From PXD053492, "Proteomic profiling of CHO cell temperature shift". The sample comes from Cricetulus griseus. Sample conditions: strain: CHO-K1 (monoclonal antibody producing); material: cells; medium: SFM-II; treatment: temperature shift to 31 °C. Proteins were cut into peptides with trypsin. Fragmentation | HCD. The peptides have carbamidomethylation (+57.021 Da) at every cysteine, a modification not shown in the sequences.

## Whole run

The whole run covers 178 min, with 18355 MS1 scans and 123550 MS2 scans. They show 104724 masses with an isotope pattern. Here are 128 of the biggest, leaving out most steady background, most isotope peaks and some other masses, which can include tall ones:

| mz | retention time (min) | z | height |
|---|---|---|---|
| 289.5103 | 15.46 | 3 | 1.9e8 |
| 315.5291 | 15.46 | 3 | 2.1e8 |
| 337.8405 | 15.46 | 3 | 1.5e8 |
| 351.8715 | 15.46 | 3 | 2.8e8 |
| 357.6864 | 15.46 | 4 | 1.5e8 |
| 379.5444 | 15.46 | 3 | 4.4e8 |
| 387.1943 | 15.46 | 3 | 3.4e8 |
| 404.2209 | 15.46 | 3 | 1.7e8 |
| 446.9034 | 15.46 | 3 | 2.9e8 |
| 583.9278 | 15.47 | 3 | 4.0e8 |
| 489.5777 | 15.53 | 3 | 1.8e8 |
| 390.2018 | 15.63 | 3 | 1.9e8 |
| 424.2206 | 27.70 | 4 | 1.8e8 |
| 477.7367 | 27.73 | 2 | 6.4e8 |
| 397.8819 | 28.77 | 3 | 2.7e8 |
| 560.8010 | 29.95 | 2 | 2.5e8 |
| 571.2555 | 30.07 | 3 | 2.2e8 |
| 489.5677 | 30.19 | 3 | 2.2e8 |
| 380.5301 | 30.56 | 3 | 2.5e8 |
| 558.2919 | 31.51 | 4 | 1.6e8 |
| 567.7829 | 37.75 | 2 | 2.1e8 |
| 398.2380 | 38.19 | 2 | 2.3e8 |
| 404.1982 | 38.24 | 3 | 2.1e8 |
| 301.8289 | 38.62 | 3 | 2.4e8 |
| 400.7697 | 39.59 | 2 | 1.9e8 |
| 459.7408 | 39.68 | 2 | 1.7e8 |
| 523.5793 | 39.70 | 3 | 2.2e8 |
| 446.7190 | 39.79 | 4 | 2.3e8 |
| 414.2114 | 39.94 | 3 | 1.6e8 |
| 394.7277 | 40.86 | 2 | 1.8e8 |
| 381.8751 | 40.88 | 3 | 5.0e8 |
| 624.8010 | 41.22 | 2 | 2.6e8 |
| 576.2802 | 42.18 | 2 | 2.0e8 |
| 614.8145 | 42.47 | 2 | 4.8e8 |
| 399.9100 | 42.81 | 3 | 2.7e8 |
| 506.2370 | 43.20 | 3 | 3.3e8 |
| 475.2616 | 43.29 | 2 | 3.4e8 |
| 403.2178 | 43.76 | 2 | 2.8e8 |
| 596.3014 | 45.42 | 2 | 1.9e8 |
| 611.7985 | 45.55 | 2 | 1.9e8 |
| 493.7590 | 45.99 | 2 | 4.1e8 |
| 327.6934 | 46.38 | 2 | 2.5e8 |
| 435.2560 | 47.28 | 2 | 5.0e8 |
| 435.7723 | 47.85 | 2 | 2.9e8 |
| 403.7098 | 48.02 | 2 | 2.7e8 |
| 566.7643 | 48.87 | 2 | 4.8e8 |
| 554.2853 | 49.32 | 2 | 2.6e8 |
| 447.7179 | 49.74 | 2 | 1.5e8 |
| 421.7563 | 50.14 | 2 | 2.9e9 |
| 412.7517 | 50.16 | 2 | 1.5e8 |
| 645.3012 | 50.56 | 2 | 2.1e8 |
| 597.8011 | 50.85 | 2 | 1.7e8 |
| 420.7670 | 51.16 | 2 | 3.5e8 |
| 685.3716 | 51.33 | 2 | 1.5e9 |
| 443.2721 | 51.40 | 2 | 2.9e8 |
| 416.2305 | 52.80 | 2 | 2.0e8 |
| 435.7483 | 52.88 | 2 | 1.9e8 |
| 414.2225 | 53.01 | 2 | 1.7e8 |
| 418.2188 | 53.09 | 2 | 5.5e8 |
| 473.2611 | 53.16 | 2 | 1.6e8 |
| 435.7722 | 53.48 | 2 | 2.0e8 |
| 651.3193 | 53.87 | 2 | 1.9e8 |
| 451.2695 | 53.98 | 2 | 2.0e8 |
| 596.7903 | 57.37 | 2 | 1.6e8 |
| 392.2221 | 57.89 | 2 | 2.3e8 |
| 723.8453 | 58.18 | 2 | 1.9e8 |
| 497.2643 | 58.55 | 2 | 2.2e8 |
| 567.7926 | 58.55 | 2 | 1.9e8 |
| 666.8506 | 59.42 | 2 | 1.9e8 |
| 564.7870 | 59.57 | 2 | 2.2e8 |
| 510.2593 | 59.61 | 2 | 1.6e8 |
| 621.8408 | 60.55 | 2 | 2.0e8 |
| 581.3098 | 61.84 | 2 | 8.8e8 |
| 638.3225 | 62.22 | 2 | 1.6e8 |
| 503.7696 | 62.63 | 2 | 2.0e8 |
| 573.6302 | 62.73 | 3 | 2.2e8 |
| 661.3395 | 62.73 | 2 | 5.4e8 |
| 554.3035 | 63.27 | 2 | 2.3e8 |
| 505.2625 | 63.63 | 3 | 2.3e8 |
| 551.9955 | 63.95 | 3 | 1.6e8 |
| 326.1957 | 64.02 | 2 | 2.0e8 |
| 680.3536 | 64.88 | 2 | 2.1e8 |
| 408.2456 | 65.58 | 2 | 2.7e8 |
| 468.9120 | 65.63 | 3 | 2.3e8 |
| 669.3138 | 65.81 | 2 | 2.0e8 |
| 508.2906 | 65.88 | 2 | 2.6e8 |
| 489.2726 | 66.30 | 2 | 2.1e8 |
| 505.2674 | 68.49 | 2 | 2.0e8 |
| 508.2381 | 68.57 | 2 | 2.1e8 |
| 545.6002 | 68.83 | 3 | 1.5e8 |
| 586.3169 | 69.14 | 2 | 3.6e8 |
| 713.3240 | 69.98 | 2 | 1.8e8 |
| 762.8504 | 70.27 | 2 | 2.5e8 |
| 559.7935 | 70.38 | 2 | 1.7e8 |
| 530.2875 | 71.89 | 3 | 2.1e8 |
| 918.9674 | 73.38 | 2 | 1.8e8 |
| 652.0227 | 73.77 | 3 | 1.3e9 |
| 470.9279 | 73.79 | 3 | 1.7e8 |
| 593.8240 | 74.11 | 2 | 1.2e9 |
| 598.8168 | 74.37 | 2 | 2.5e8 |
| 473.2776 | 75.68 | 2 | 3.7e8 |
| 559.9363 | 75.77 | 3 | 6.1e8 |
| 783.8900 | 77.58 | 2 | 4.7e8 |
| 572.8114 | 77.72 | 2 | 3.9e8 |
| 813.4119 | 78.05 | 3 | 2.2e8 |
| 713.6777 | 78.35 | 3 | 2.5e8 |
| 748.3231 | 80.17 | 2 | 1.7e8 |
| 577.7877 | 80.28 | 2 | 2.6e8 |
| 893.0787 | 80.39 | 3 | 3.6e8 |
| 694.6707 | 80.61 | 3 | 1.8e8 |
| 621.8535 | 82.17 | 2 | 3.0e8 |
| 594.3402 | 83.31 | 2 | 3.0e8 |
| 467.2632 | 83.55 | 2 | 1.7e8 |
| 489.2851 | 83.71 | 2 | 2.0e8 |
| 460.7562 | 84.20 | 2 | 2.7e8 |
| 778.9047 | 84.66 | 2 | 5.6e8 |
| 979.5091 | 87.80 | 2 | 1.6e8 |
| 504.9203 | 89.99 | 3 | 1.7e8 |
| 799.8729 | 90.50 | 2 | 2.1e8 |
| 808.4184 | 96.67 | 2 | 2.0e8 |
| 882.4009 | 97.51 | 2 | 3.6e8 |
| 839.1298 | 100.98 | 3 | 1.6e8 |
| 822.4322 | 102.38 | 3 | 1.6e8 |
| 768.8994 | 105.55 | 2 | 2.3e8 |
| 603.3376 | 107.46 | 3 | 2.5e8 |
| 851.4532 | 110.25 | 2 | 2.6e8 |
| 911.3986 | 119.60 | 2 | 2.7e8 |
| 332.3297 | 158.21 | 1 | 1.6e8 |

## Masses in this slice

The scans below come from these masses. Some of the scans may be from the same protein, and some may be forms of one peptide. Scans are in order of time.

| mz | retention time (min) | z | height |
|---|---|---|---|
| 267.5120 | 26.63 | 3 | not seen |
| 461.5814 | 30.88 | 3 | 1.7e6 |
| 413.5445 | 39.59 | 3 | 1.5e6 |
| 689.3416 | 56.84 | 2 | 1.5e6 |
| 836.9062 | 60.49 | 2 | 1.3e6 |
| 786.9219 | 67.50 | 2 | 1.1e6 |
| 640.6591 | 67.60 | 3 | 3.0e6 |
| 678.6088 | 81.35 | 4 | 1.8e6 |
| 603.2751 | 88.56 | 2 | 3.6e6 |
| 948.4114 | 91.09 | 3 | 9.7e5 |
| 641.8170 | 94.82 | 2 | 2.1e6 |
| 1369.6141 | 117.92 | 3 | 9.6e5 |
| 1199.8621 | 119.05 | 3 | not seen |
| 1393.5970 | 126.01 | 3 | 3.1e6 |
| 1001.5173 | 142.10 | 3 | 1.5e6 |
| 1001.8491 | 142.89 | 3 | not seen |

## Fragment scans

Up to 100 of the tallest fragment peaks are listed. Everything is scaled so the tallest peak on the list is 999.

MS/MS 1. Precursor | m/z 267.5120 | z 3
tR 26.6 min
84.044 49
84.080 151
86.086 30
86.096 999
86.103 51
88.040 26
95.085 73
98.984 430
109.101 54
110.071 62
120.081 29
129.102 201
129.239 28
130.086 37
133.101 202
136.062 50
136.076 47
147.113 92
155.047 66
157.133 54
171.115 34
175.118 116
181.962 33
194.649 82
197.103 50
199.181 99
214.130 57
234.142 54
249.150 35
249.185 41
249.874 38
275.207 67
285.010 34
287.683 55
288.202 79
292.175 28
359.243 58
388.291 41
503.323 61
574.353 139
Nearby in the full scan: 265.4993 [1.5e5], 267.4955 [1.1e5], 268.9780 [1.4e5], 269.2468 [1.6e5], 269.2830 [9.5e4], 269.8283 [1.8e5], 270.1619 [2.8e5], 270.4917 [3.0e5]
Fragment assignments: 147.113 -> y1 +K | 275.207 -> y2 +K | 388.291 -> y3 +L | 194.649 -> y3^2+ | 503.323 -> y4 +D | 574.353 -> y5 +A | 287.683 -> y5^2+ | 129.102 -> y1-H2O | 130.086 -> y1-NH3 | 199.181 -> a2 | 84.080 -> imm K-NH3 | 86.096 -> imm L/I | 88.040 -> imm D
Proposed peptide: LLADLKK
Chance of being right: 0.85
Also possible: IIADIKK 0.10
From: Pentatricopeptide repeat-containing protein 1 (Ptcd1, G3I386)

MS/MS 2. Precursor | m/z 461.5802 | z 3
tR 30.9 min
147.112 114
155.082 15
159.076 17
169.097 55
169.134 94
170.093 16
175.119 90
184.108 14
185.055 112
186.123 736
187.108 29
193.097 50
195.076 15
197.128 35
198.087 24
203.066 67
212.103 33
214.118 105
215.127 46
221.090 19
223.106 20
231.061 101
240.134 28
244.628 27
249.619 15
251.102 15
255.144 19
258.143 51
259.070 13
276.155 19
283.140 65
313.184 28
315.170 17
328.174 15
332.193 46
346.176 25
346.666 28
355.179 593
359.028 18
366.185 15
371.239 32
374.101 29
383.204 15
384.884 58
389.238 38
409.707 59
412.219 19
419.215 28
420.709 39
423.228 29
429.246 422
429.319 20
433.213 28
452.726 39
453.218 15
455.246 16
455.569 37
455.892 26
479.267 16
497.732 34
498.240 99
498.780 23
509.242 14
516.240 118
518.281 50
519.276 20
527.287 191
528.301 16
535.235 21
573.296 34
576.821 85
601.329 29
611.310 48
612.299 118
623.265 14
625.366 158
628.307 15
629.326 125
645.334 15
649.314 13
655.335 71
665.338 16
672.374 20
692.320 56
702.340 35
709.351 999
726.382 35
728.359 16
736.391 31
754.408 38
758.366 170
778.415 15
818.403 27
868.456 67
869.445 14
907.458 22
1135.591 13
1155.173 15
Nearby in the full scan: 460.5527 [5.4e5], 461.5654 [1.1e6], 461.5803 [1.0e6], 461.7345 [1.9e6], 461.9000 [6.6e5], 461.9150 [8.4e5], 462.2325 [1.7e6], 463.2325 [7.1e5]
Fragment assignments: 147.112 -> y1 +K | 332.193 -> y3 +GQ | 429.246 -> y4 +P | 215.127 -> y4^2+ | 625.366 -> y6 +PV | 313.184 -> y6^2+ | 754.408 -> y7 +E | 186.123 -> b2 +KG | 516.240 -> b5 +QDS | 629.326 -> b6 +I | 315.170 -> b6^2+ | 758.366 -> b7 +E | 258.143 -> y2-NH3 | 412.219 -> y4-NH3 | 736.391 -> y7-H2O | 169.097 -> b2-NH3 | 249.619 -> b5-H2O^2+ | 611.310 -> b6-H2O | 612.299 -> b6-NH3 | 419.215 -> b8-H2O^2+ | 601.329 -> a6 | 455.569 -> p-H2O^3+ | 283.140 -> internal-PGQ
Proposed peptide: KGQDSIEPVPGQK
Chance of being right: 0.99
From: E3 ubiquitin-protein ligase HECTD3 (I79_002967, G3GYR1)
Likely interfering peptide: DDVGKNVHELEK/3 at m/z 461.57, with 231.061 -> b2 | 276.155 -> y2 | 389.238 -> y3 | 518.281 -> y4 | 655.335 -> y5 | 728.359 -> b7 | 868.456 -> y7

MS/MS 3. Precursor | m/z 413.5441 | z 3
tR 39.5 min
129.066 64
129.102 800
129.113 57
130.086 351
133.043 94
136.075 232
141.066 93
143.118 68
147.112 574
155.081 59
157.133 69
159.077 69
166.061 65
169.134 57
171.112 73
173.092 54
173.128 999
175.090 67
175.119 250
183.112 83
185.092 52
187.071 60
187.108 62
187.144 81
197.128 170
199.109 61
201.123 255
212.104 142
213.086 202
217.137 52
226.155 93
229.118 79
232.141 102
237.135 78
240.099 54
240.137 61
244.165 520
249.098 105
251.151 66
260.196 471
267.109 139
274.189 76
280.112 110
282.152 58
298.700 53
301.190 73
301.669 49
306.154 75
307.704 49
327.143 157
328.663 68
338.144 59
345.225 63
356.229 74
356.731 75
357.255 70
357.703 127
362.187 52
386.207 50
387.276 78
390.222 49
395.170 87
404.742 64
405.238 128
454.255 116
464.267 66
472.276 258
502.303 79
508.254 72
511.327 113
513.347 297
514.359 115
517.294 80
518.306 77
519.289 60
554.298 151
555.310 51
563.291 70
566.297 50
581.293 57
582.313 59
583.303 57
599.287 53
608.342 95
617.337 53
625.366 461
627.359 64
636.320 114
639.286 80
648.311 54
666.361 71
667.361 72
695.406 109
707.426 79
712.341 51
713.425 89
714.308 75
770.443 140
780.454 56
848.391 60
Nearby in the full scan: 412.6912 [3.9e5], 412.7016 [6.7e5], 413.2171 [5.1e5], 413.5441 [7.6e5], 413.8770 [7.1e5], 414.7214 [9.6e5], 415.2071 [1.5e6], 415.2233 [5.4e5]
Fragment assignments: 147.112 -> y1 +K | 260.196 -> y2 +I | 472.276 -> y4 +PD | 713.425 -> y6 +LQ | 770.443 -> y7 +G | 454.255 -> y8^2+ +H | 554.298 -> y10^2+ +AE | 639.286 -> b6 | 129.102 -> y1-H2O | 130.086 -> y1-NH3 | 583.303 -> y5-NH3 | 695.406 -> y6-H2O | 175.090 -> a2
Proposed peptide: MAEHGLQPDIK
Chance of being right: 0.99
From: Pentatricopeptide repeat-containing protein 1 (Ptcd1, G3I386)

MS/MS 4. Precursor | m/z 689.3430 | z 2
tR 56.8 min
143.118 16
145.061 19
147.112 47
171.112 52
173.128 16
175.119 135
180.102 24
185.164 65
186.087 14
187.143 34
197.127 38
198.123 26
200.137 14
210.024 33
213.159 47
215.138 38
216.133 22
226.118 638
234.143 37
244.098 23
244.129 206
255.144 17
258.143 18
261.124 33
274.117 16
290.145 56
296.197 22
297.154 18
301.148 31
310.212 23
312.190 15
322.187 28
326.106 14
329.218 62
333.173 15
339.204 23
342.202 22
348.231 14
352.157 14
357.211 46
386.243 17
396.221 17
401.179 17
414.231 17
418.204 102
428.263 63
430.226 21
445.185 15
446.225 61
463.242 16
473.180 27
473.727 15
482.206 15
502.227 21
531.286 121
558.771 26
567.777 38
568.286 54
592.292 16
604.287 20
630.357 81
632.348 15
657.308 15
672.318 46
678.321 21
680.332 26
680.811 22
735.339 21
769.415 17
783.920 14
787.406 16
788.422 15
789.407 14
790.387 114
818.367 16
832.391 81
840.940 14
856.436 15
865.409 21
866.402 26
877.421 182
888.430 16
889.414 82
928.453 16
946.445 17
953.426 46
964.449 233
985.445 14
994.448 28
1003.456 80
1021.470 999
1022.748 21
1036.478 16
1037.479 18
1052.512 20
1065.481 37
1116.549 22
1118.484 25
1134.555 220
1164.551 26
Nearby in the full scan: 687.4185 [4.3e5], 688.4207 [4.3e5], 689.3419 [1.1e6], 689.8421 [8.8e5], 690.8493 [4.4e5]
Fragment assignments: 175.119 -> y1 +R | 290.145 -> y2 +D | 418.204 -> y3 +Q | 531.286 -> y4 +I | 630.357 -> y5 +V | 790.387 -> y6 +C | 877.421 -> y7 +S | 964.449 -> y8 +S | 1021.470 -> y9 +G | 1134.555 -> y10 +I | 567.777 -> y10^2+ | 145.061 -> b2 +GS | 244.129 -> b3 +V | 357.211 -> b4 +I | 414.231 -> b5 +G | 401.179 -> y3-NH3 | 946.445 -> y8-H2O | 473.727 -> y8-H2O^2+ | 1003.456 -> y9-H2O | 1116.549 -> y10-H2O | 558.771 -> y10-H2O^2+ | 226.118 -> b3-H2O | 339.204 -> b4-H2O | 396.221 -> b5-H2O | 216.133 -> a3 | 329.218 -> a4 | 680.332 -> p-H2O^2+ | 143.118 -> internal-IG-CO | 171.112 -> internal-IG | 185.164 -> internal-VI-CO | 213.159 -> internal-VI | 258.143 -> internal-IGS
Proposed peptide: GSVIGSSCVIQDR
Chance of being right: 0.99
From: E3 ubiquitin-protein ligase HECTD3 (I79_002967, G3GYR1)

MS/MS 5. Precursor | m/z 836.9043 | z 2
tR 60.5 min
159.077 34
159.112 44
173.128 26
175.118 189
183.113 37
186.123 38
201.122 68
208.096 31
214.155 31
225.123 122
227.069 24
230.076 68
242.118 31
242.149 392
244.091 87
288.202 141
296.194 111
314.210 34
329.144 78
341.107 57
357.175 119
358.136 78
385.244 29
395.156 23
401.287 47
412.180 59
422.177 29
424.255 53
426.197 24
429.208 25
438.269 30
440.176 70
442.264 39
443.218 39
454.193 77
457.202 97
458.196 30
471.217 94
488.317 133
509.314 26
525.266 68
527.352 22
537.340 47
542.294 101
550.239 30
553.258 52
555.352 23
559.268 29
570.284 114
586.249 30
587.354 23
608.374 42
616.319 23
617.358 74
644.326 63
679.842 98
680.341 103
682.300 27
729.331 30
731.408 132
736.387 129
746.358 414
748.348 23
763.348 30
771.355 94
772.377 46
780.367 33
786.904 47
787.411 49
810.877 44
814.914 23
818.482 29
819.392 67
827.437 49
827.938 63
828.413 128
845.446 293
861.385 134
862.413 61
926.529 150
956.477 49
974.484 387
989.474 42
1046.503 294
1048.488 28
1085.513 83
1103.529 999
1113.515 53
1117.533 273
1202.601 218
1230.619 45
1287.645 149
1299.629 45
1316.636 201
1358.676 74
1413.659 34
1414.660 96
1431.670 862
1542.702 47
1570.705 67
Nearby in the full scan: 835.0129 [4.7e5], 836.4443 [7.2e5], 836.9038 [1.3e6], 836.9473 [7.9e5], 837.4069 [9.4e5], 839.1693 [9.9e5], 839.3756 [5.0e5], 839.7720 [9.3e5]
Fragment assignments: 175.118 -> y1 +R | 288.202 -> y2 +L | 401.287 -> y3 +I | 488.317 -> y4 +S | 617.358 -> y5 +E | 731.408 -> y6 +N | 845.446 -> y7 +N | 974.484 -> y8 +E | 1103.529 -> y9 +E | 1202.601 -> y10 +V | 1316.636 -> y11 +N | 1431.670 -> y12 +D | 780.367 -> y13^2+ +Q | 242.149 -> b2 +IQ | 357.175 -> b3 +D | 471.217 -> b4 +N | 570.284 -> b5 +V | 827.437 -> y7-H2O | 956.477 -> y8-H2O | 1085.513 -> y9-H2O | 1413.659 -> y12-H2O | 1542.702 -> y13-NH3 | 771.355 -> y13-H2O^2+ | 225.123 -> b2-NH3 | 454.193 -> b4-NH3 | 553.258 -> b5-NH3 | 682.300 -> b6-NH3 | 214.155 -> a2 | 542.294 -> a5 | 230.076 -> internal-DN | 244.091 -> internal-QD | 329.144 -> internal-DNV | 358.136 -> internal-QDN | 457.202 -> internal-QDNV
Proposed peptide: IQDNVEENNESILR
Chance of being right: 0.99
From: Tyrosine-protein phosphatase non-receptor type (Ptpn2, A0A9J7FEZ5)
Likely interfering peptide: VTIAGLAGKDPVQCSR/2 at m/z 836.44, with 201.122 -> b2 | 385.244 -> b4 | 422.177 -> y3 | 442.264 -> b5 | 550.239 -> y4 | 555.352 -> b6 | 746.358 -> y6 | 861.385 -> y7 | 926.529 -> b10 | 989.474 -> y8 | 1046.503 -> y9 | 1117.533 -> y10 | 1230.619 -> y11 | 1287.645 -> y12 | 1358.676 -> y13

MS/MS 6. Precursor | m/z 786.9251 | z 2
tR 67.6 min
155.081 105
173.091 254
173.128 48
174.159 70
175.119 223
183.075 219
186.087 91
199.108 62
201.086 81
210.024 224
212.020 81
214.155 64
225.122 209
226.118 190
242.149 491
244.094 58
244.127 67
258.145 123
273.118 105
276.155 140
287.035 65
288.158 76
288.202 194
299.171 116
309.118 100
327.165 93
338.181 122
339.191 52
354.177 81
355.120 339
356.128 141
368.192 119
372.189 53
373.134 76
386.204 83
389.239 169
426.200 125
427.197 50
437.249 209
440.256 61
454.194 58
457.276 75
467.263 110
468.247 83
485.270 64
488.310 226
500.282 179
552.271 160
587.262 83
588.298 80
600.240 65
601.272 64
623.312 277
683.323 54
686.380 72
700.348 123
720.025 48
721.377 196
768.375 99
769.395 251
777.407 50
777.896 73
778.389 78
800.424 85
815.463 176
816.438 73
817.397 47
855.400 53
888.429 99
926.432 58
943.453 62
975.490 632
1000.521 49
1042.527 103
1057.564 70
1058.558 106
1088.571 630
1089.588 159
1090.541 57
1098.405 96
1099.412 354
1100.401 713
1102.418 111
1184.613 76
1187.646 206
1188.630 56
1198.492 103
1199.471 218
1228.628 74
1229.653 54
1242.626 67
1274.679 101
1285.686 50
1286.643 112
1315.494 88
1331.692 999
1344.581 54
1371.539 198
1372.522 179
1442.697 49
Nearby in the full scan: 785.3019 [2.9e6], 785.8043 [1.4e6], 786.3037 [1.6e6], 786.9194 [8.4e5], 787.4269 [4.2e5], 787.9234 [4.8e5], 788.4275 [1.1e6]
Fragment assignments: 276.155 -> y2 +EK | 389.239 -> y3 +I | 488.310 -> y4 +V | 815.463 -> y7 +NNV | 975.490 -> y8 +C | 1088.571 -> y9 +I | 1187.646 -> y10 +V | 1274.679 -> y11 +S | 1331.692 -> y12 +G | 242.149 -> b2 +IQ | 299.171 -> b3 +G | 386.204 -> b4 +S | 485.270 -> b5 +V | 1184.613 -> b11 | 258.145 -> y2-H2O | 721.377 -> y13-H2O^2+ | 225.122 -> b2-NH3 | 368.192 -> b4-H2O | 467.263 -> b5-H2O | 468.247 -> b5-NH3 | 855.400 -> b8-NH3 | 214.155 -> a2 | 457.276 -> a5 | 226.118 -> internal-GSV-H2O | 244.127 -> internal-GSV | 273.118 -> internal-QGS | 372.189 -> internal-QGSV
Proposed peptide: IQGSVICNNVVIEK
Chance of being right: 0.99
From: E3 ubiquitin-protein ligase HECTD3 (I79_002967, G3GYR1)

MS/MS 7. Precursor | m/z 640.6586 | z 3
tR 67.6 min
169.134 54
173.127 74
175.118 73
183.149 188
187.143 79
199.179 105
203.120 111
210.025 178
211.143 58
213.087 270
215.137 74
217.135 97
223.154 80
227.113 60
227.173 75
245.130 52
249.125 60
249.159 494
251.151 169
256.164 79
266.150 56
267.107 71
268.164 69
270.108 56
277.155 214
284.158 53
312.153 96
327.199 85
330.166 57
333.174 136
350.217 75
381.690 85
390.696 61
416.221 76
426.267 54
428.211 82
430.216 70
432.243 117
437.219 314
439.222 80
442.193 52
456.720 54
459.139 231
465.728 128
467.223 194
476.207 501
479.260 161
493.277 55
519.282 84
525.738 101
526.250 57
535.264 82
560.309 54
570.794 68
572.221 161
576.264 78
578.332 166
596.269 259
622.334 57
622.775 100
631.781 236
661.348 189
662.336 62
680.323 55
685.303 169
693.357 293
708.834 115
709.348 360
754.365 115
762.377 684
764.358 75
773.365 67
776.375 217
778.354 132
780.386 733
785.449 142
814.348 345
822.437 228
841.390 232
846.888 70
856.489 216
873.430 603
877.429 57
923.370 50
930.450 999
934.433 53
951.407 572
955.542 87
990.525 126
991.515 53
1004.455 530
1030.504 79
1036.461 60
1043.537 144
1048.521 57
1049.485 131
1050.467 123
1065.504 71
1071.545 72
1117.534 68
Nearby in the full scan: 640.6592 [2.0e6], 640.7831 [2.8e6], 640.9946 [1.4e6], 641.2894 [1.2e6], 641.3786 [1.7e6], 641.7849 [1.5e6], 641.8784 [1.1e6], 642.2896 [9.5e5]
Fragment assignments: 333.174 -> y3 +GEK | 432.243 -> y4 +V | 560.309 -> y5 +Q | 661.348 -> y6 +T | 776.375 -> y7 +D | 873.430 -> y8 +P | 437.219 -> y8^2+ | 930.450 -> y9 +G | 465.728 -> y9^2+ | 1043.537 -> y10 +I | 570.794 -> y11^2+ +P | 251.151 -> b2 +HL | 350.217 -> b3 +V | 479.260 -> b4 +E | 578.332 -> b5 +V | 693.357 -> b6 +D | 780.386 -> b7 +S | 390.696 -> b7^2+ | 877.429 -> b8 +P | 439.222 -> b8^2+ | 990.525 -> b9 +I | 428.211 -> y8-H2O^2+ | 456.720 -> y9-H2O^2+ | 762.377 -> b7-H2O | 381.690 -> b7-H2O^2+ | 430.216 -> b8-H2O^2+ | 223.154 -> a2 | 268.164 -> internal-PIG | 270.108 -> internal-GPD | 442.193 -> internal-PDTQ
Proposed peptide: HLVEVDSPIGPDTQVGEK
Chance of being right: 0.99
From: E3 ubiquitin-protein ligase HECTD3 (I79_002967, G3GYR1)

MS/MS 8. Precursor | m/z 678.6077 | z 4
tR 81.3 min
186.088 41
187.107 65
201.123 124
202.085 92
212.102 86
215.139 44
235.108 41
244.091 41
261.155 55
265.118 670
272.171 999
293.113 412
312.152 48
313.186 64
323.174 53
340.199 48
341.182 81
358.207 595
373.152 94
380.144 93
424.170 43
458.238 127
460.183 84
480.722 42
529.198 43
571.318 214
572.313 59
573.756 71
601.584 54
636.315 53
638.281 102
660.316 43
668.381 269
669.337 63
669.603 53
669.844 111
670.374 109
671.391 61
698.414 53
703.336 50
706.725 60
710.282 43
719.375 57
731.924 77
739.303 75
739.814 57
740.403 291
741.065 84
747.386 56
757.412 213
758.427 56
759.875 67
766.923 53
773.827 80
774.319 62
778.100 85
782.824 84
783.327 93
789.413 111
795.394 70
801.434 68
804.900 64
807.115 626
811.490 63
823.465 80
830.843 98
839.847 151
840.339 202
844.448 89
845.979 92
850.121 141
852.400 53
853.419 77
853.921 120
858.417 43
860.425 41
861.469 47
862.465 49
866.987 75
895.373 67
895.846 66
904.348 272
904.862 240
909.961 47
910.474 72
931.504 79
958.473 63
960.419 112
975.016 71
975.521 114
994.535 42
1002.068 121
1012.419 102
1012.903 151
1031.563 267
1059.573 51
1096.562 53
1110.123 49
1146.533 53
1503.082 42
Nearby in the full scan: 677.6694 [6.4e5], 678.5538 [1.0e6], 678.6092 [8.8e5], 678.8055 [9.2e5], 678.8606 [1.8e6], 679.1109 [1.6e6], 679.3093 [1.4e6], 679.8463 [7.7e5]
Fragment assignments: 261.155 -> y2 +NK | 358.207 -> y3 +P | 698.414 -> y6 +NII | 811.490 -> y7 +I | 731.924 -> y13^2+ | 845.979 -> y15^2+ +LD | 1002.068 -> y18^2+ +PSK | 668.381 -> y18^3+ | 1059.573 -> y19^2+ +D | 706.725 -> y19^3+ | 1110.123 -> y20^2+ +T | 740.403 -> y20^3+ | 778.100 -> y21^3+ +L | 807.115 -> y22^3+ +S | 850.121 -> y23^3+ +E | 293.113 -> b2 +YE | 380.144 -> b3 +S | 340.199 -> y3-H2O | 341.182 -> y3-NH3 | 265.118 -> a2 | 313.186 -> internal-PSK
Proposed peptide: YESLTDPSKLDSGKELHINIIPNK
Chance of being right: 0.50
Also possible: YESLTDPSKLDSGKELHINLIPNK 0.50
From: Heat shock protein HSP 90-alpha (HSP90AA1, P46633)

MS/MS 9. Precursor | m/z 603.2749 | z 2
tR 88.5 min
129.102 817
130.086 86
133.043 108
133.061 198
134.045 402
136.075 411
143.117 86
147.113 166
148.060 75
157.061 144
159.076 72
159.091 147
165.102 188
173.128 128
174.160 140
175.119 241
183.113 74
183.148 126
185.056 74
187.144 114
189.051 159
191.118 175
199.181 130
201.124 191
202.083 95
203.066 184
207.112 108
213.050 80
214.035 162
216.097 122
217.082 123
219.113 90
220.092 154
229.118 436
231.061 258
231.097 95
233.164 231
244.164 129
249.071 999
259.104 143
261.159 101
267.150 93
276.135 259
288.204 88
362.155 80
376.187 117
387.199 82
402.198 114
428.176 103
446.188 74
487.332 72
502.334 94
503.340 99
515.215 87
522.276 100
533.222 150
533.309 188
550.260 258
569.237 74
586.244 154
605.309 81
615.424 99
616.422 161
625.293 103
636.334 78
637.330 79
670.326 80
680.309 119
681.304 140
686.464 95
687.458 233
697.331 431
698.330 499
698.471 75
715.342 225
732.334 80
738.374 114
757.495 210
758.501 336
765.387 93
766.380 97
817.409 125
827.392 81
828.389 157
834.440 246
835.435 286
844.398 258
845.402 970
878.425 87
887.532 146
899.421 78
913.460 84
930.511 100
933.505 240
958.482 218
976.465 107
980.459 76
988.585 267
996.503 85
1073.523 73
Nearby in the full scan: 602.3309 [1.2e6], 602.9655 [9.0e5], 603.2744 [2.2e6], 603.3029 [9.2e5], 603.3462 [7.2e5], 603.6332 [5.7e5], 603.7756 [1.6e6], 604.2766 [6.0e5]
Fragment assignments: 134.045 -> y1 +D | 249.071 -> y2 +D | 362.155 -> y3 +L | 387.199 -> b4 | 550.260 -> b5 +Y | 697.331 -> b6 +F | 844.398 -> b7 +F | 231.061 -> y2-H2O | 680.309 -> b6-NH3 | 136.075 -> imm Y
Proposed peptide: KSGNYFFLDD
Chance of being right: 0.99
From: ATP-binding cassette sub-family E member 1 (H671_3g9711, A0A061I9K1)

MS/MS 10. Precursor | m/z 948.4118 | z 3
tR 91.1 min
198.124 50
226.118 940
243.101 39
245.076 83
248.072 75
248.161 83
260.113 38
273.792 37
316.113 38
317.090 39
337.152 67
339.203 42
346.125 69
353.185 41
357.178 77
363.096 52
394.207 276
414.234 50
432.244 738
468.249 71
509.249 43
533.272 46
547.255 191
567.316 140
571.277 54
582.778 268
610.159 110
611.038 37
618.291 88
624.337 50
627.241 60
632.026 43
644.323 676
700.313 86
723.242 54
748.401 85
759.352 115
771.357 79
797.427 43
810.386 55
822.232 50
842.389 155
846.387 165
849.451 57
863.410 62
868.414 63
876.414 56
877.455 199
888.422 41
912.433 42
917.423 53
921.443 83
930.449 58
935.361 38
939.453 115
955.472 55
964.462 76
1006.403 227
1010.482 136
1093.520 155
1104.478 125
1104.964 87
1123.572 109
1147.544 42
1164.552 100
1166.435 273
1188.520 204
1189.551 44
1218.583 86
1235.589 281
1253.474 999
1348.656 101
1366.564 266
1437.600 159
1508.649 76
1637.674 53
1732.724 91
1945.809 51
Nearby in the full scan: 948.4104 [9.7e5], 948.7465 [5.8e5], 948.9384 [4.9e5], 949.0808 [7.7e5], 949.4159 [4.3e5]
Fragment assignments: 248.161 -> y2 +TK | 432.244 -> y4 +PS | 644.323 -> y6 +PD | 759.352 -> y7 +D | 846.387 -> y8 +S | 1006.403 -> y9 +C | 1166.435 -> y10 +C | 1253.474 -> y11 +S | 627.241 -> y11^2+ | 1366.564 -> y12 +I | 1437.600 -> y13 +A | 1508.649 -> y14 +A | 1637.674 -> y15 +E | 1104.478 -> y21^2+ | 1188.520 -> y23^2+ +PA | 243.101 -> b2 +(+42.01)-AE | 414.234 -> y4-H2O | 547.255 -> b5-H2O | 618.291 -> b6-H2O | 1189.551 -> b12-NH3 | 198.124 -> internal-PQ-CO | 226.118 -> internal-PQ | 245.076 -> internal-DE | 248.072 -> internal-SC | 316.113 -> internal-DEA | 346.125 -> internal-TDE | 353.185 -> internal-PAPS | 363.096 -> internal-CSD | 394.207 -> internal-PQPA
Proposed peptide: (+42.01)-AEPQPAPSGLTDEAAISCCSDPDPSTK
Chance of being right: 0.99
From: Lactoylglutathione lyase (Glo1, A0A8C2M2N2)

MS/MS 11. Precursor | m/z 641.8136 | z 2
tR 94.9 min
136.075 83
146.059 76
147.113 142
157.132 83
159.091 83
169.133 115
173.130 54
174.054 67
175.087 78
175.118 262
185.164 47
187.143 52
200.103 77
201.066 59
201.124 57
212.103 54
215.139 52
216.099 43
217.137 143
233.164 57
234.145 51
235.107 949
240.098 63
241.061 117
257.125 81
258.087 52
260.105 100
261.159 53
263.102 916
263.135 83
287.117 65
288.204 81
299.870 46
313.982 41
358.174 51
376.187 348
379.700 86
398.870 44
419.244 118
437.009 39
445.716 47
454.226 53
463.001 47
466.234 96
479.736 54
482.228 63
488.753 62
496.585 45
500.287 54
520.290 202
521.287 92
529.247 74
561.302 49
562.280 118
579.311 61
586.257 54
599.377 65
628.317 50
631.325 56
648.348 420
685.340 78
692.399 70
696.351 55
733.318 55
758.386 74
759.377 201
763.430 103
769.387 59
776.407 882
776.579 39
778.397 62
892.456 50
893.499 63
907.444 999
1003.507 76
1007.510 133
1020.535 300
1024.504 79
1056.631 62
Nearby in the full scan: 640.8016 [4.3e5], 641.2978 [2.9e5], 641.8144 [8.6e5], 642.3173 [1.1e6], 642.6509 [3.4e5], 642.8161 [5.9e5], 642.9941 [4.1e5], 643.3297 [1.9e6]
Fragment assignments: 175.118 -> y1 +R | 288.204 -> y2 +L | 419.244 -> y3 +M | 520.290 -> y4 +T | 648.348 -> y5 +Q | 776.407 -> y6 +Q | 907.444 -> y7 +M | 454.226 -> y7^2+ | 1020.535 -> y8 +L | 263.102 -> b2 +DF | 376.187 -> b3 +L | 631.325 -> y5-NH3 | 759.377 -> y6-NH3 | 379.700 -> y6-H2O^2+ | 445.716 -> y7-NH3^2+ | 1003.507 -> y8-NH3 | 358.174 -> b3-H2O | 235.107 -> a2 | 233.164 -> internal-FL-CO | 257.125 -> internal-QQ | 260.105 -> internal-MQ | 261.159 -> internal-FL
Proposed peptide: DFLMQQTMLR
Chance of being right: 0.99
From: Lactoylglutathione lyase (Glo1, A0A8C2M2N2)

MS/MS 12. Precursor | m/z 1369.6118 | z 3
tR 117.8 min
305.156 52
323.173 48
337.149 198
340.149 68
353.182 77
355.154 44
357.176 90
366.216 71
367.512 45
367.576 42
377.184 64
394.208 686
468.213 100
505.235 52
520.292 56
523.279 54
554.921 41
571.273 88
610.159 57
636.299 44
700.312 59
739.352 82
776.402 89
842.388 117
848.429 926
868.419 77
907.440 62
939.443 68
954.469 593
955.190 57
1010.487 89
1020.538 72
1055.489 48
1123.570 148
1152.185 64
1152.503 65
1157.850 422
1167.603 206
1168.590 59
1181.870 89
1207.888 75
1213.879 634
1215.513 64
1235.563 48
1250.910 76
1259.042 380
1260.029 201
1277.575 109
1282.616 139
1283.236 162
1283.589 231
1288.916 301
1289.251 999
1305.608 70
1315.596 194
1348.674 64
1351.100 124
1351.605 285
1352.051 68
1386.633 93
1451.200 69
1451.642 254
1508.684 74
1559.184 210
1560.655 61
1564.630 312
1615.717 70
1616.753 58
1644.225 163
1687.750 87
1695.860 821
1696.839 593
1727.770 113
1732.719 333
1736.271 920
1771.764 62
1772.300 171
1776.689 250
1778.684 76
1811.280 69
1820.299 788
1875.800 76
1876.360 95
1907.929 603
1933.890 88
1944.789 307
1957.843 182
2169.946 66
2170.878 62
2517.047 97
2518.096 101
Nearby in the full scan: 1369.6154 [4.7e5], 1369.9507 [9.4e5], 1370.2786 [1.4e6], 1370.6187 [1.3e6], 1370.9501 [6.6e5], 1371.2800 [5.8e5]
Against scan 10, this peptide measures about 1263.60 Da heavier. Shifted by that mass, divided by the ion's charge: that scan's y4 to 1695.860 (y14 here), y6 to 1907.929 (y16 here), y11 to 2517.047 (y21 here), y11^2+ to 1259.042 (y21^2+ here), y21^2+ to 1736.271 (y31^2+ here).
Fragment assignments: 520.292 -> y4 | 776.402 -> y6 +QQ | 907.440 -> y7 +M | 1020.538 -> y8 +L | 1167.603 -> y9 +F | 1282.616 -> y10 +D | 1695.860 -> y14 | 848.429 -> y14^2+ | 1907.929 -> y16 +PD | 954.469 -> y16^2+ | 1055.489 -> y18^2+ +SD | 1215.513 -> y20^2+ +CC | 2517.047 -> y21 +S | 1259.042 -> y21^2+ | 1315.596 -> y22^2+ +I | 1351.100 -> y23^2+ +A | 1386.633 -> y24^2+ +A | 1508.684 -> y26^2+ +DE | 1559.184 -> y27^2+ +T | 1615.717 -> y28^2+ +L | 1644.225 -> y29^2+ +G | 1687.750 -> y30^2+ +S | 1736.271 -> y31^2+ +P | 1771.764 -> y32^2+ +A | 1820.299 -> y33^2+ +P | 1288.916 -> y35^3+ +PQ | 340.149 -> b3 +(+42.01)-AEP | 468.213 -> b4 +Q | 636.299 -> b6 +PA | 1727.770 -> y31-NH3^2+ | 1957.843 -> b36-H2O^2+ | 323.173 -> internal-PQP | 353.182 -> internal-PAPS | 394.208 -> internal-PQPA | 571.273 -> internal-PSGLTD | 1289.251 -> y35^3+ isotope | 1351.605 -> y23^2+ isotope
Proposed peptide: (+42.01)-AEPQPAPSGLTDEAAISCCSDPDPSTKDFLMQQTMLR
Chance of being right: 0.99
From: Lactoylglutathione lyase (Glo1, A0A8C2M2N2)

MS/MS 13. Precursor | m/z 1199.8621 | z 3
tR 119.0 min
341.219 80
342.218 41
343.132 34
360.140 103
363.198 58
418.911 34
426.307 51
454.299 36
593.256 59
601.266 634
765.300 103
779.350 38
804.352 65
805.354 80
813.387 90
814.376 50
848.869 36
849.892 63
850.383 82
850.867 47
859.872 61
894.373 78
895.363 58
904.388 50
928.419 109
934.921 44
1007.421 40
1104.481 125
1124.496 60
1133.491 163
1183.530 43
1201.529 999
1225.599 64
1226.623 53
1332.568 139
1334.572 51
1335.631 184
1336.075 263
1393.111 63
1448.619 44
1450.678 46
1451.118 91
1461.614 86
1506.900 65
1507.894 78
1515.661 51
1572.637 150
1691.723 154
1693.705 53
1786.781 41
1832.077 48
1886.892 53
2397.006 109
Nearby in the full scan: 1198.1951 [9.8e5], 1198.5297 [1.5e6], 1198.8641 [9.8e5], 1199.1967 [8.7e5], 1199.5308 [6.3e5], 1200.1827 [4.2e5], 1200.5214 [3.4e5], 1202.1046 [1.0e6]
Fragment assignments: 363.198 -> y3 +TSR | 593.256 -> y5 +DD | 765.300 -> y7 +GD | 1007.421 -> y9 +LE | 1104.481 -> y10 +P | 1201.529 -> y11 +P | 601.266 -> y11^2+ | 1332.568 -> y12 +M | 1461.614 -> y13 +E | 1691.723 -> y15 +TE | 1393.111 -> y26^2+ | 1572.637 -> y29^2+ +DED | 341.219 -> b4 | 454.299 -> b5 +I | 813.387 -> b8 +DED | 928.419 -> b9 +D | 1225.599 -> b12 +PTV | 2397.006 -> b23 | 1183.530 -> y11-H2O | 426.307 -> a5 | 360.140 -> internal-TEE
Proposed peptide: LGLGIDEDDPTVDDTSAAVTEEMPPLEGDDDTSR plus a sodium ion in place of a proton (+21.982 Da), site not determined
Chance of being right: 0.40
From: Heat shock protein HSP 90-alpha (HSP90AA1, P46633), if the peptide is right

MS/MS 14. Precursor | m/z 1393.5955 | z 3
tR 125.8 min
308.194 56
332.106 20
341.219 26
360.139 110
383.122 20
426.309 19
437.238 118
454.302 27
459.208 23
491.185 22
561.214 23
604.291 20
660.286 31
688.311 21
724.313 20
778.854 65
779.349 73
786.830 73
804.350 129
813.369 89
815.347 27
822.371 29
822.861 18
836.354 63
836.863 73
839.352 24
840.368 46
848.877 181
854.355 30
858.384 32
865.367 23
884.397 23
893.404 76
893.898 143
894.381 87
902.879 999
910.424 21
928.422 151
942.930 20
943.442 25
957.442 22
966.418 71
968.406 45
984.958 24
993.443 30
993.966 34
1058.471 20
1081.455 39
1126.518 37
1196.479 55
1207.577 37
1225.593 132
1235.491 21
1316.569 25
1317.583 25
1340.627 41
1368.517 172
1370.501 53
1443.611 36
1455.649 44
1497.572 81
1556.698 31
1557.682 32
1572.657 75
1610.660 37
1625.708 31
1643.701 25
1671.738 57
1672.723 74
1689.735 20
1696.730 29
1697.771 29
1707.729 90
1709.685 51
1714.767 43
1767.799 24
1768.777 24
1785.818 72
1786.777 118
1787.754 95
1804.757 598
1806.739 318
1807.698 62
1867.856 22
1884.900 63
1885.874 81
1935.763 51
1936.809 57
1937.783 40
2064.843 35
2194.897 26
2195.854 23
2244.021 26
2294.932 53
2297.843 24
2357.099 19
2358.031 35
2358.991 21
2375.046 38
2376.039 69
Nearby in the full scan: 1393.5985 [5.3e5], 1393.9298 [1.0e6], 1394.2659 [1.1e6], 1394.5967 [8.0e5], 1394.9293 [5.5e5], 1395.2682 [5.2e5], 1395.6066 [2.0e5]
Fragment assignments: 865.367 -> y7 | 966.418 -> y8 +T | 1081.455 -> y9 +D | 1196.479 -> y10 +D | 1368.517 -> y12 +GD | 1497.572 -> y13 +E | 1610.660 -> y14 +L | 1707.729 -> y15 +P | 854.355 -> y15^2+ | 1804.757 -> y16 +P | 902.879 -> y16^2+ | 1935.763 -> y17 +M | 968.406 -> y17^2+ | 2064.843 -> y18 +E | 2294.932 -> y20 +TE | 341.219 -> b4 | 454.302 -> b5 +I | 928.422 -> b9 | 1126.518 -> b11 +PT | 1225.593 -> b12 +V | 1340.627 -> b13 +D | 1455.649 -> b14 +D | 1556.698 -> b15 +T | 1643.701 -> b16 +S | 1714.767 -> b17 +A | 1785.818 -> b18 +A | 1884.900 -> b19 +V | 2244.021 -> b22 +TEE | 2375.046 -> b23 +M | 1786.777 -> y16-H2O | 1787.754 -> y16-NH3 | 894.381 -> y16-NH3^2+ | 910.424 -> b9-H2O | 1207.577 -> b12-H2O | 1625.708 -> b16-H2O | 1696.730 -> b17-H2O | 1767.799 -> b18-H2O | 426.309 -> a5 | 308.194 -> internal-PPL | 360.139 -> internal-TEE | 437.238 -> internal-PPLE | 459.208 -> internal-VTEE | 491.185 -> internal-TEEM | 2376.039 -> b23 isotope
Proposed peptide: LGLGIDEDDPTVDDTSAAVTEEMPPLEGDDDTSRMEEVD
Chance of being right: 0.99
From: Heat shock protein HSP 90-alpha (HSP90AA1, P46633)

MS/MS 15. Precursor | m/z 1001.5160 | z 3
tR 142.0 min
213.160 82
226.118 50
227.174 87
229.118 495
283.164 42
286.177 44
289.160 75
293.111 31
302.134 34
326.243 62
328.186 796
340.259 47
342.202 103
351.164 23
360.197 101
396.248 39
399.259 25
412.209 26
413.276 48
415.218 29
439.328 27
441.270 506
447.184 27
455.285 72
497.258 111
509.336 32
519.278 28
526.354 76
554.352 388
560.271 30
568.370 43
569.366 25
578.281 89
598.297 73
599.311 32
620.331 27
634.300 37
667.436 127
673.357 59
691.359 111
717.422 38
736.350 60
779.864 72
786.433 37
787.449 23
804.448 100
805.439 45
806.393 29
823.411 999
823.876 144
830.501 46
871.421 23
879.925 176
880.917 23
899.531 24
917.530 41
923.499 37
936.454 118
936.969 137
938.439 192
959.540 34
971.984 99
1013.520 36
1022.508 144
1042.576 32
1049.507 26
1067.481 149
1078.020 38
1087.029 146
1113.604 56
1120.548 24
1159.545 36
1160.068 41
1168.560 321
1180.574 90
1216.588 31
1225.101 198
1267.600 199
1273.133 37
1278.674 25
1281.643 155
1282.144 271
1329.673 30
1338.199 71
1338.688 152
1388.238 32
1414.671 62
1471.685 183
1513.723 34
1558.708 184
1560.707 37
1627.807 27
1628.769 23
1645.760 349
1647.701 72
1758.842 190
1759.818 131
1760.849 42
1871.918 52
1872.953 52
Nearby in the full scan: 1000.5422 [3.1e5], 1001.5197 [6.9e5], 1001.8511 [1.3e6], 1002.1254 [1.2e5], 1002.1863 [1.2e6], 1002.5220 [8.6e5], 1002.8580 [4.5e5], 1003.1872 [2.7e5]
Fragment assignments: 289.160 -> y2 +NR | 360.197 -> y3 +A | 497.258 -> y4 +H | 598.297 -> y5 +T | 823.411 -> y7 +PQ | 412.209 -> y7^2+ | 938.439 -> y8 +D | 1067.481 -> y9 +E | 1180.574 -> y10 +L | 1267.600 -> y11 +S | 634.300 -> y11^2+ | 1414.671 -> y12 +F | 1471.685 -> y13 +G | 736.350 -> y13^2+ | 1558.708 -> y14 +S | 779.864 -> y14^2+ | 1645.760 -> y15 +S | 1758.842 -> y16 +L | 879.925 -> y16^2+ | 1871.918 -> y17 +L | 936.454 -> y17^2+ | 971.984 -> y18^2+ +A | 1022.508 -> y19^2+ +T | 1087.029 -> y20^2+ +E | 1168.560 -> y21^2+ +Y | 1225.101 -> y22^2+ +L | 1281.643 -> y23^2+ +L | 1338.199 -> y24^2+ +I | 229.118 -> b2 +DL | 328.186 -> b3 +V | 441.270 -> b4 +I | 554.352 -> b5 +L | 667.436 -> b6 +L | 830.501 -> b7 +Y | 959.540 -> b8 +E | 806.393 -> y7-NH3 | 871.421 -> y16-NH3^2+ | 1078.020 -> y20-H2O^2+ | 1159.545 -> y21-H2O^2+ | 1216.588 -> y22-NH3^2+ | 1273.133 -> y23-NH3^2+ | 1329.673 -> y24-NH3^2+ | 1042.576 -> b9-H2O | 1113.604 -> b10-H2O | 413.276 -> a4 | 213.160 -> internal-LV | 226.118 -> internal-PQ | 227.174 -> internal-IL | 286.177 -> internal-TAL | 293.111 -> internal-YE | 302.134 -> internal-ETA | 326.243 -> internal-LVI | 340.259 -> internal-ILL | 399.259 -> internal-TALL | 415.218 -> internal-ETAL | 439.328 -> internal-LVIL | 519.278 -> internal-LLYE | 1282.144 -> y23^2+ isotope
Proposed peptide: DLVILLYETALLSSGFSLEDPQTHANR
Chance of being right: 0.99
From: Heat shock protein HSP 90-alpha (HSP90AA1, P46633)

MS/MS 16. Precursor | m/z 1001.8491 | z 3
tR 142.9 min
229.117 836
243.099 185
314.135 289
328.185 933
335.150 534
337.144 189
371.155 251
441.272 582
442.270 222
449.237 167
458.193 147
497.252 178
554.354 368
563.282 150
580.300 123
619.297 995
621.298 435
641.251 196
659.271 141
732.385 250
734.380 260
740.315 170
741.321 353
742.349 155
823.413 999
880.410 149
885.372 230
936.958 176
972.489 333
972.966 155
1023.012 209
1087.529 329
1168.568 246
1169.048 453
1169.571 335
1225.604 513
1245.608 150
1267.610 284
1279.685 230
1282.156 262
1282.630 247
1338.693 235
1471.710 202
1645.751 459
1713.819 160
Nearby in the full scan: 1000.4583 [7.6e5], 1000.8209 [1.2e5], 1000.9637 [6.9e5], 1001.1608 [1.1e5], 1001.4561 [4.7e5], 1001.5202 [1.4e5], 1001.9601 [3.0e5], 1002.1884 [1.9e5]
Fragment assignments: none made
Proposed peptide: unidentified

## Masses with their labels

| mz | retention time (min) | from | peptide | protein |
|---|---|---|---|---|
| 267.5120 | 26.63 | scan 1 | LLADLKK | Ptcd1 |
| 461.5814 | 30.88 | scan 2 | KGQDSIEPVPGQK | E3 ubiquitin-protein ligase HECTD3 (G3GYR1) |
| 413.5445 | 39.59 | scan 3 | MAEHGLQPDIK | Ptcd1 |
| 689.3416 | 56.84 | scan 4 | GSVIGSSCVIQDR | E3 ubiquitin-protein ligase HECTD3 (G3GYR1) |
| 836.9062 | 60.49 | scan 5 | IQDNVEENNESILR | Ptpn2 |
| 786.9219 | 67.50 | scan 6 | IQGSVICNNVVIEK | E3 ubiquitin-protein ligase HECTD3 (G3GYR1) |
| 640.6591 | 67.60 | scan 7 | HLVEVDSPIGPDTQVGEK | E3 ubiquitin-protein ligase HECTD3 (G3GYR1) |
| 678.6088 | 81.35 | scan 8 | YESLTDPSKLDSGKELHINIIPNK (I or L uncertain) | HSP90AA1 |
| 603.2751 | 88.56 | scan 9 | KSGNYFFLDD | ATP-binding cassette sub-family E member 1 (A0A061I9K1) |
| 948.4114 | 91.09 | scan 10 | (+42.01)-AEPQPAPSGLTDEAAISCCSDPDPSTK | Glo1 |
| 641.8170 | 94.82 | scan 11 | DFLMQQTMLR | Glo1 |
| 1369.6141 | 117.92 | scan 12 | (+42.01)-AEPQPAPSGLTDEAAISCCSDPDPSTKDFLMQQTMLR | Glo1 |
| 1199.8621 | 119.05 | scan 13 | LGLGIDEDDPTVDDTSAAVTEEMPPLEGDDDTSR and a sodium ion in place of a proton (+21.982 Da), position not fixed by the fragments (only a guess) | HSP90AA1, if the peptide is right |
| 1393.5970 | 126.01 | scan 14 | LGLGIDEDDPTVDDTSAAVTEEMPPLEGDDDTSRMEEVD | HSP90AA1 |
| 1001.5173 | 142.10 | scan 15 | DLVILLYETALLSSGFSLEDPQTHANR | HSP90AA1 |
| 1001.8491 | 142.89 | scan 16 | no label | - |

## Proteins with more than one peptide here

- Scans 1 and 3: 2 peptides of Pentatricopeptide repeat-containing protein 1 (Ptcd1, G3I386). These scans cover residues 482-492 and 578-584 of its 704 residues.
- Scans 2, 4, 6 and 7: 4 peptides of E3 ubiquitin-protein ligase HECTD3 (I79_002967, G3GYR1). These scans cover residues 882-894, 1098-1115, 1120-1132 and 1152-1165 of its 1200 residues.
- Scans 8, 14 and 15: 3 peptides of Heat shock protein HSP 90-alpha (HSP90AA1, P46633). These scans cover residues 61-84, 662-688 and 695-733 of its 733 residues. Scan 13 may belong here too.
- Scans 10, 11 and 12: 3 peptides of Lactoylglutathione lyase (Glo1, A0A8C2M2N2). These scans cover residues 2-38 of its 184 residues.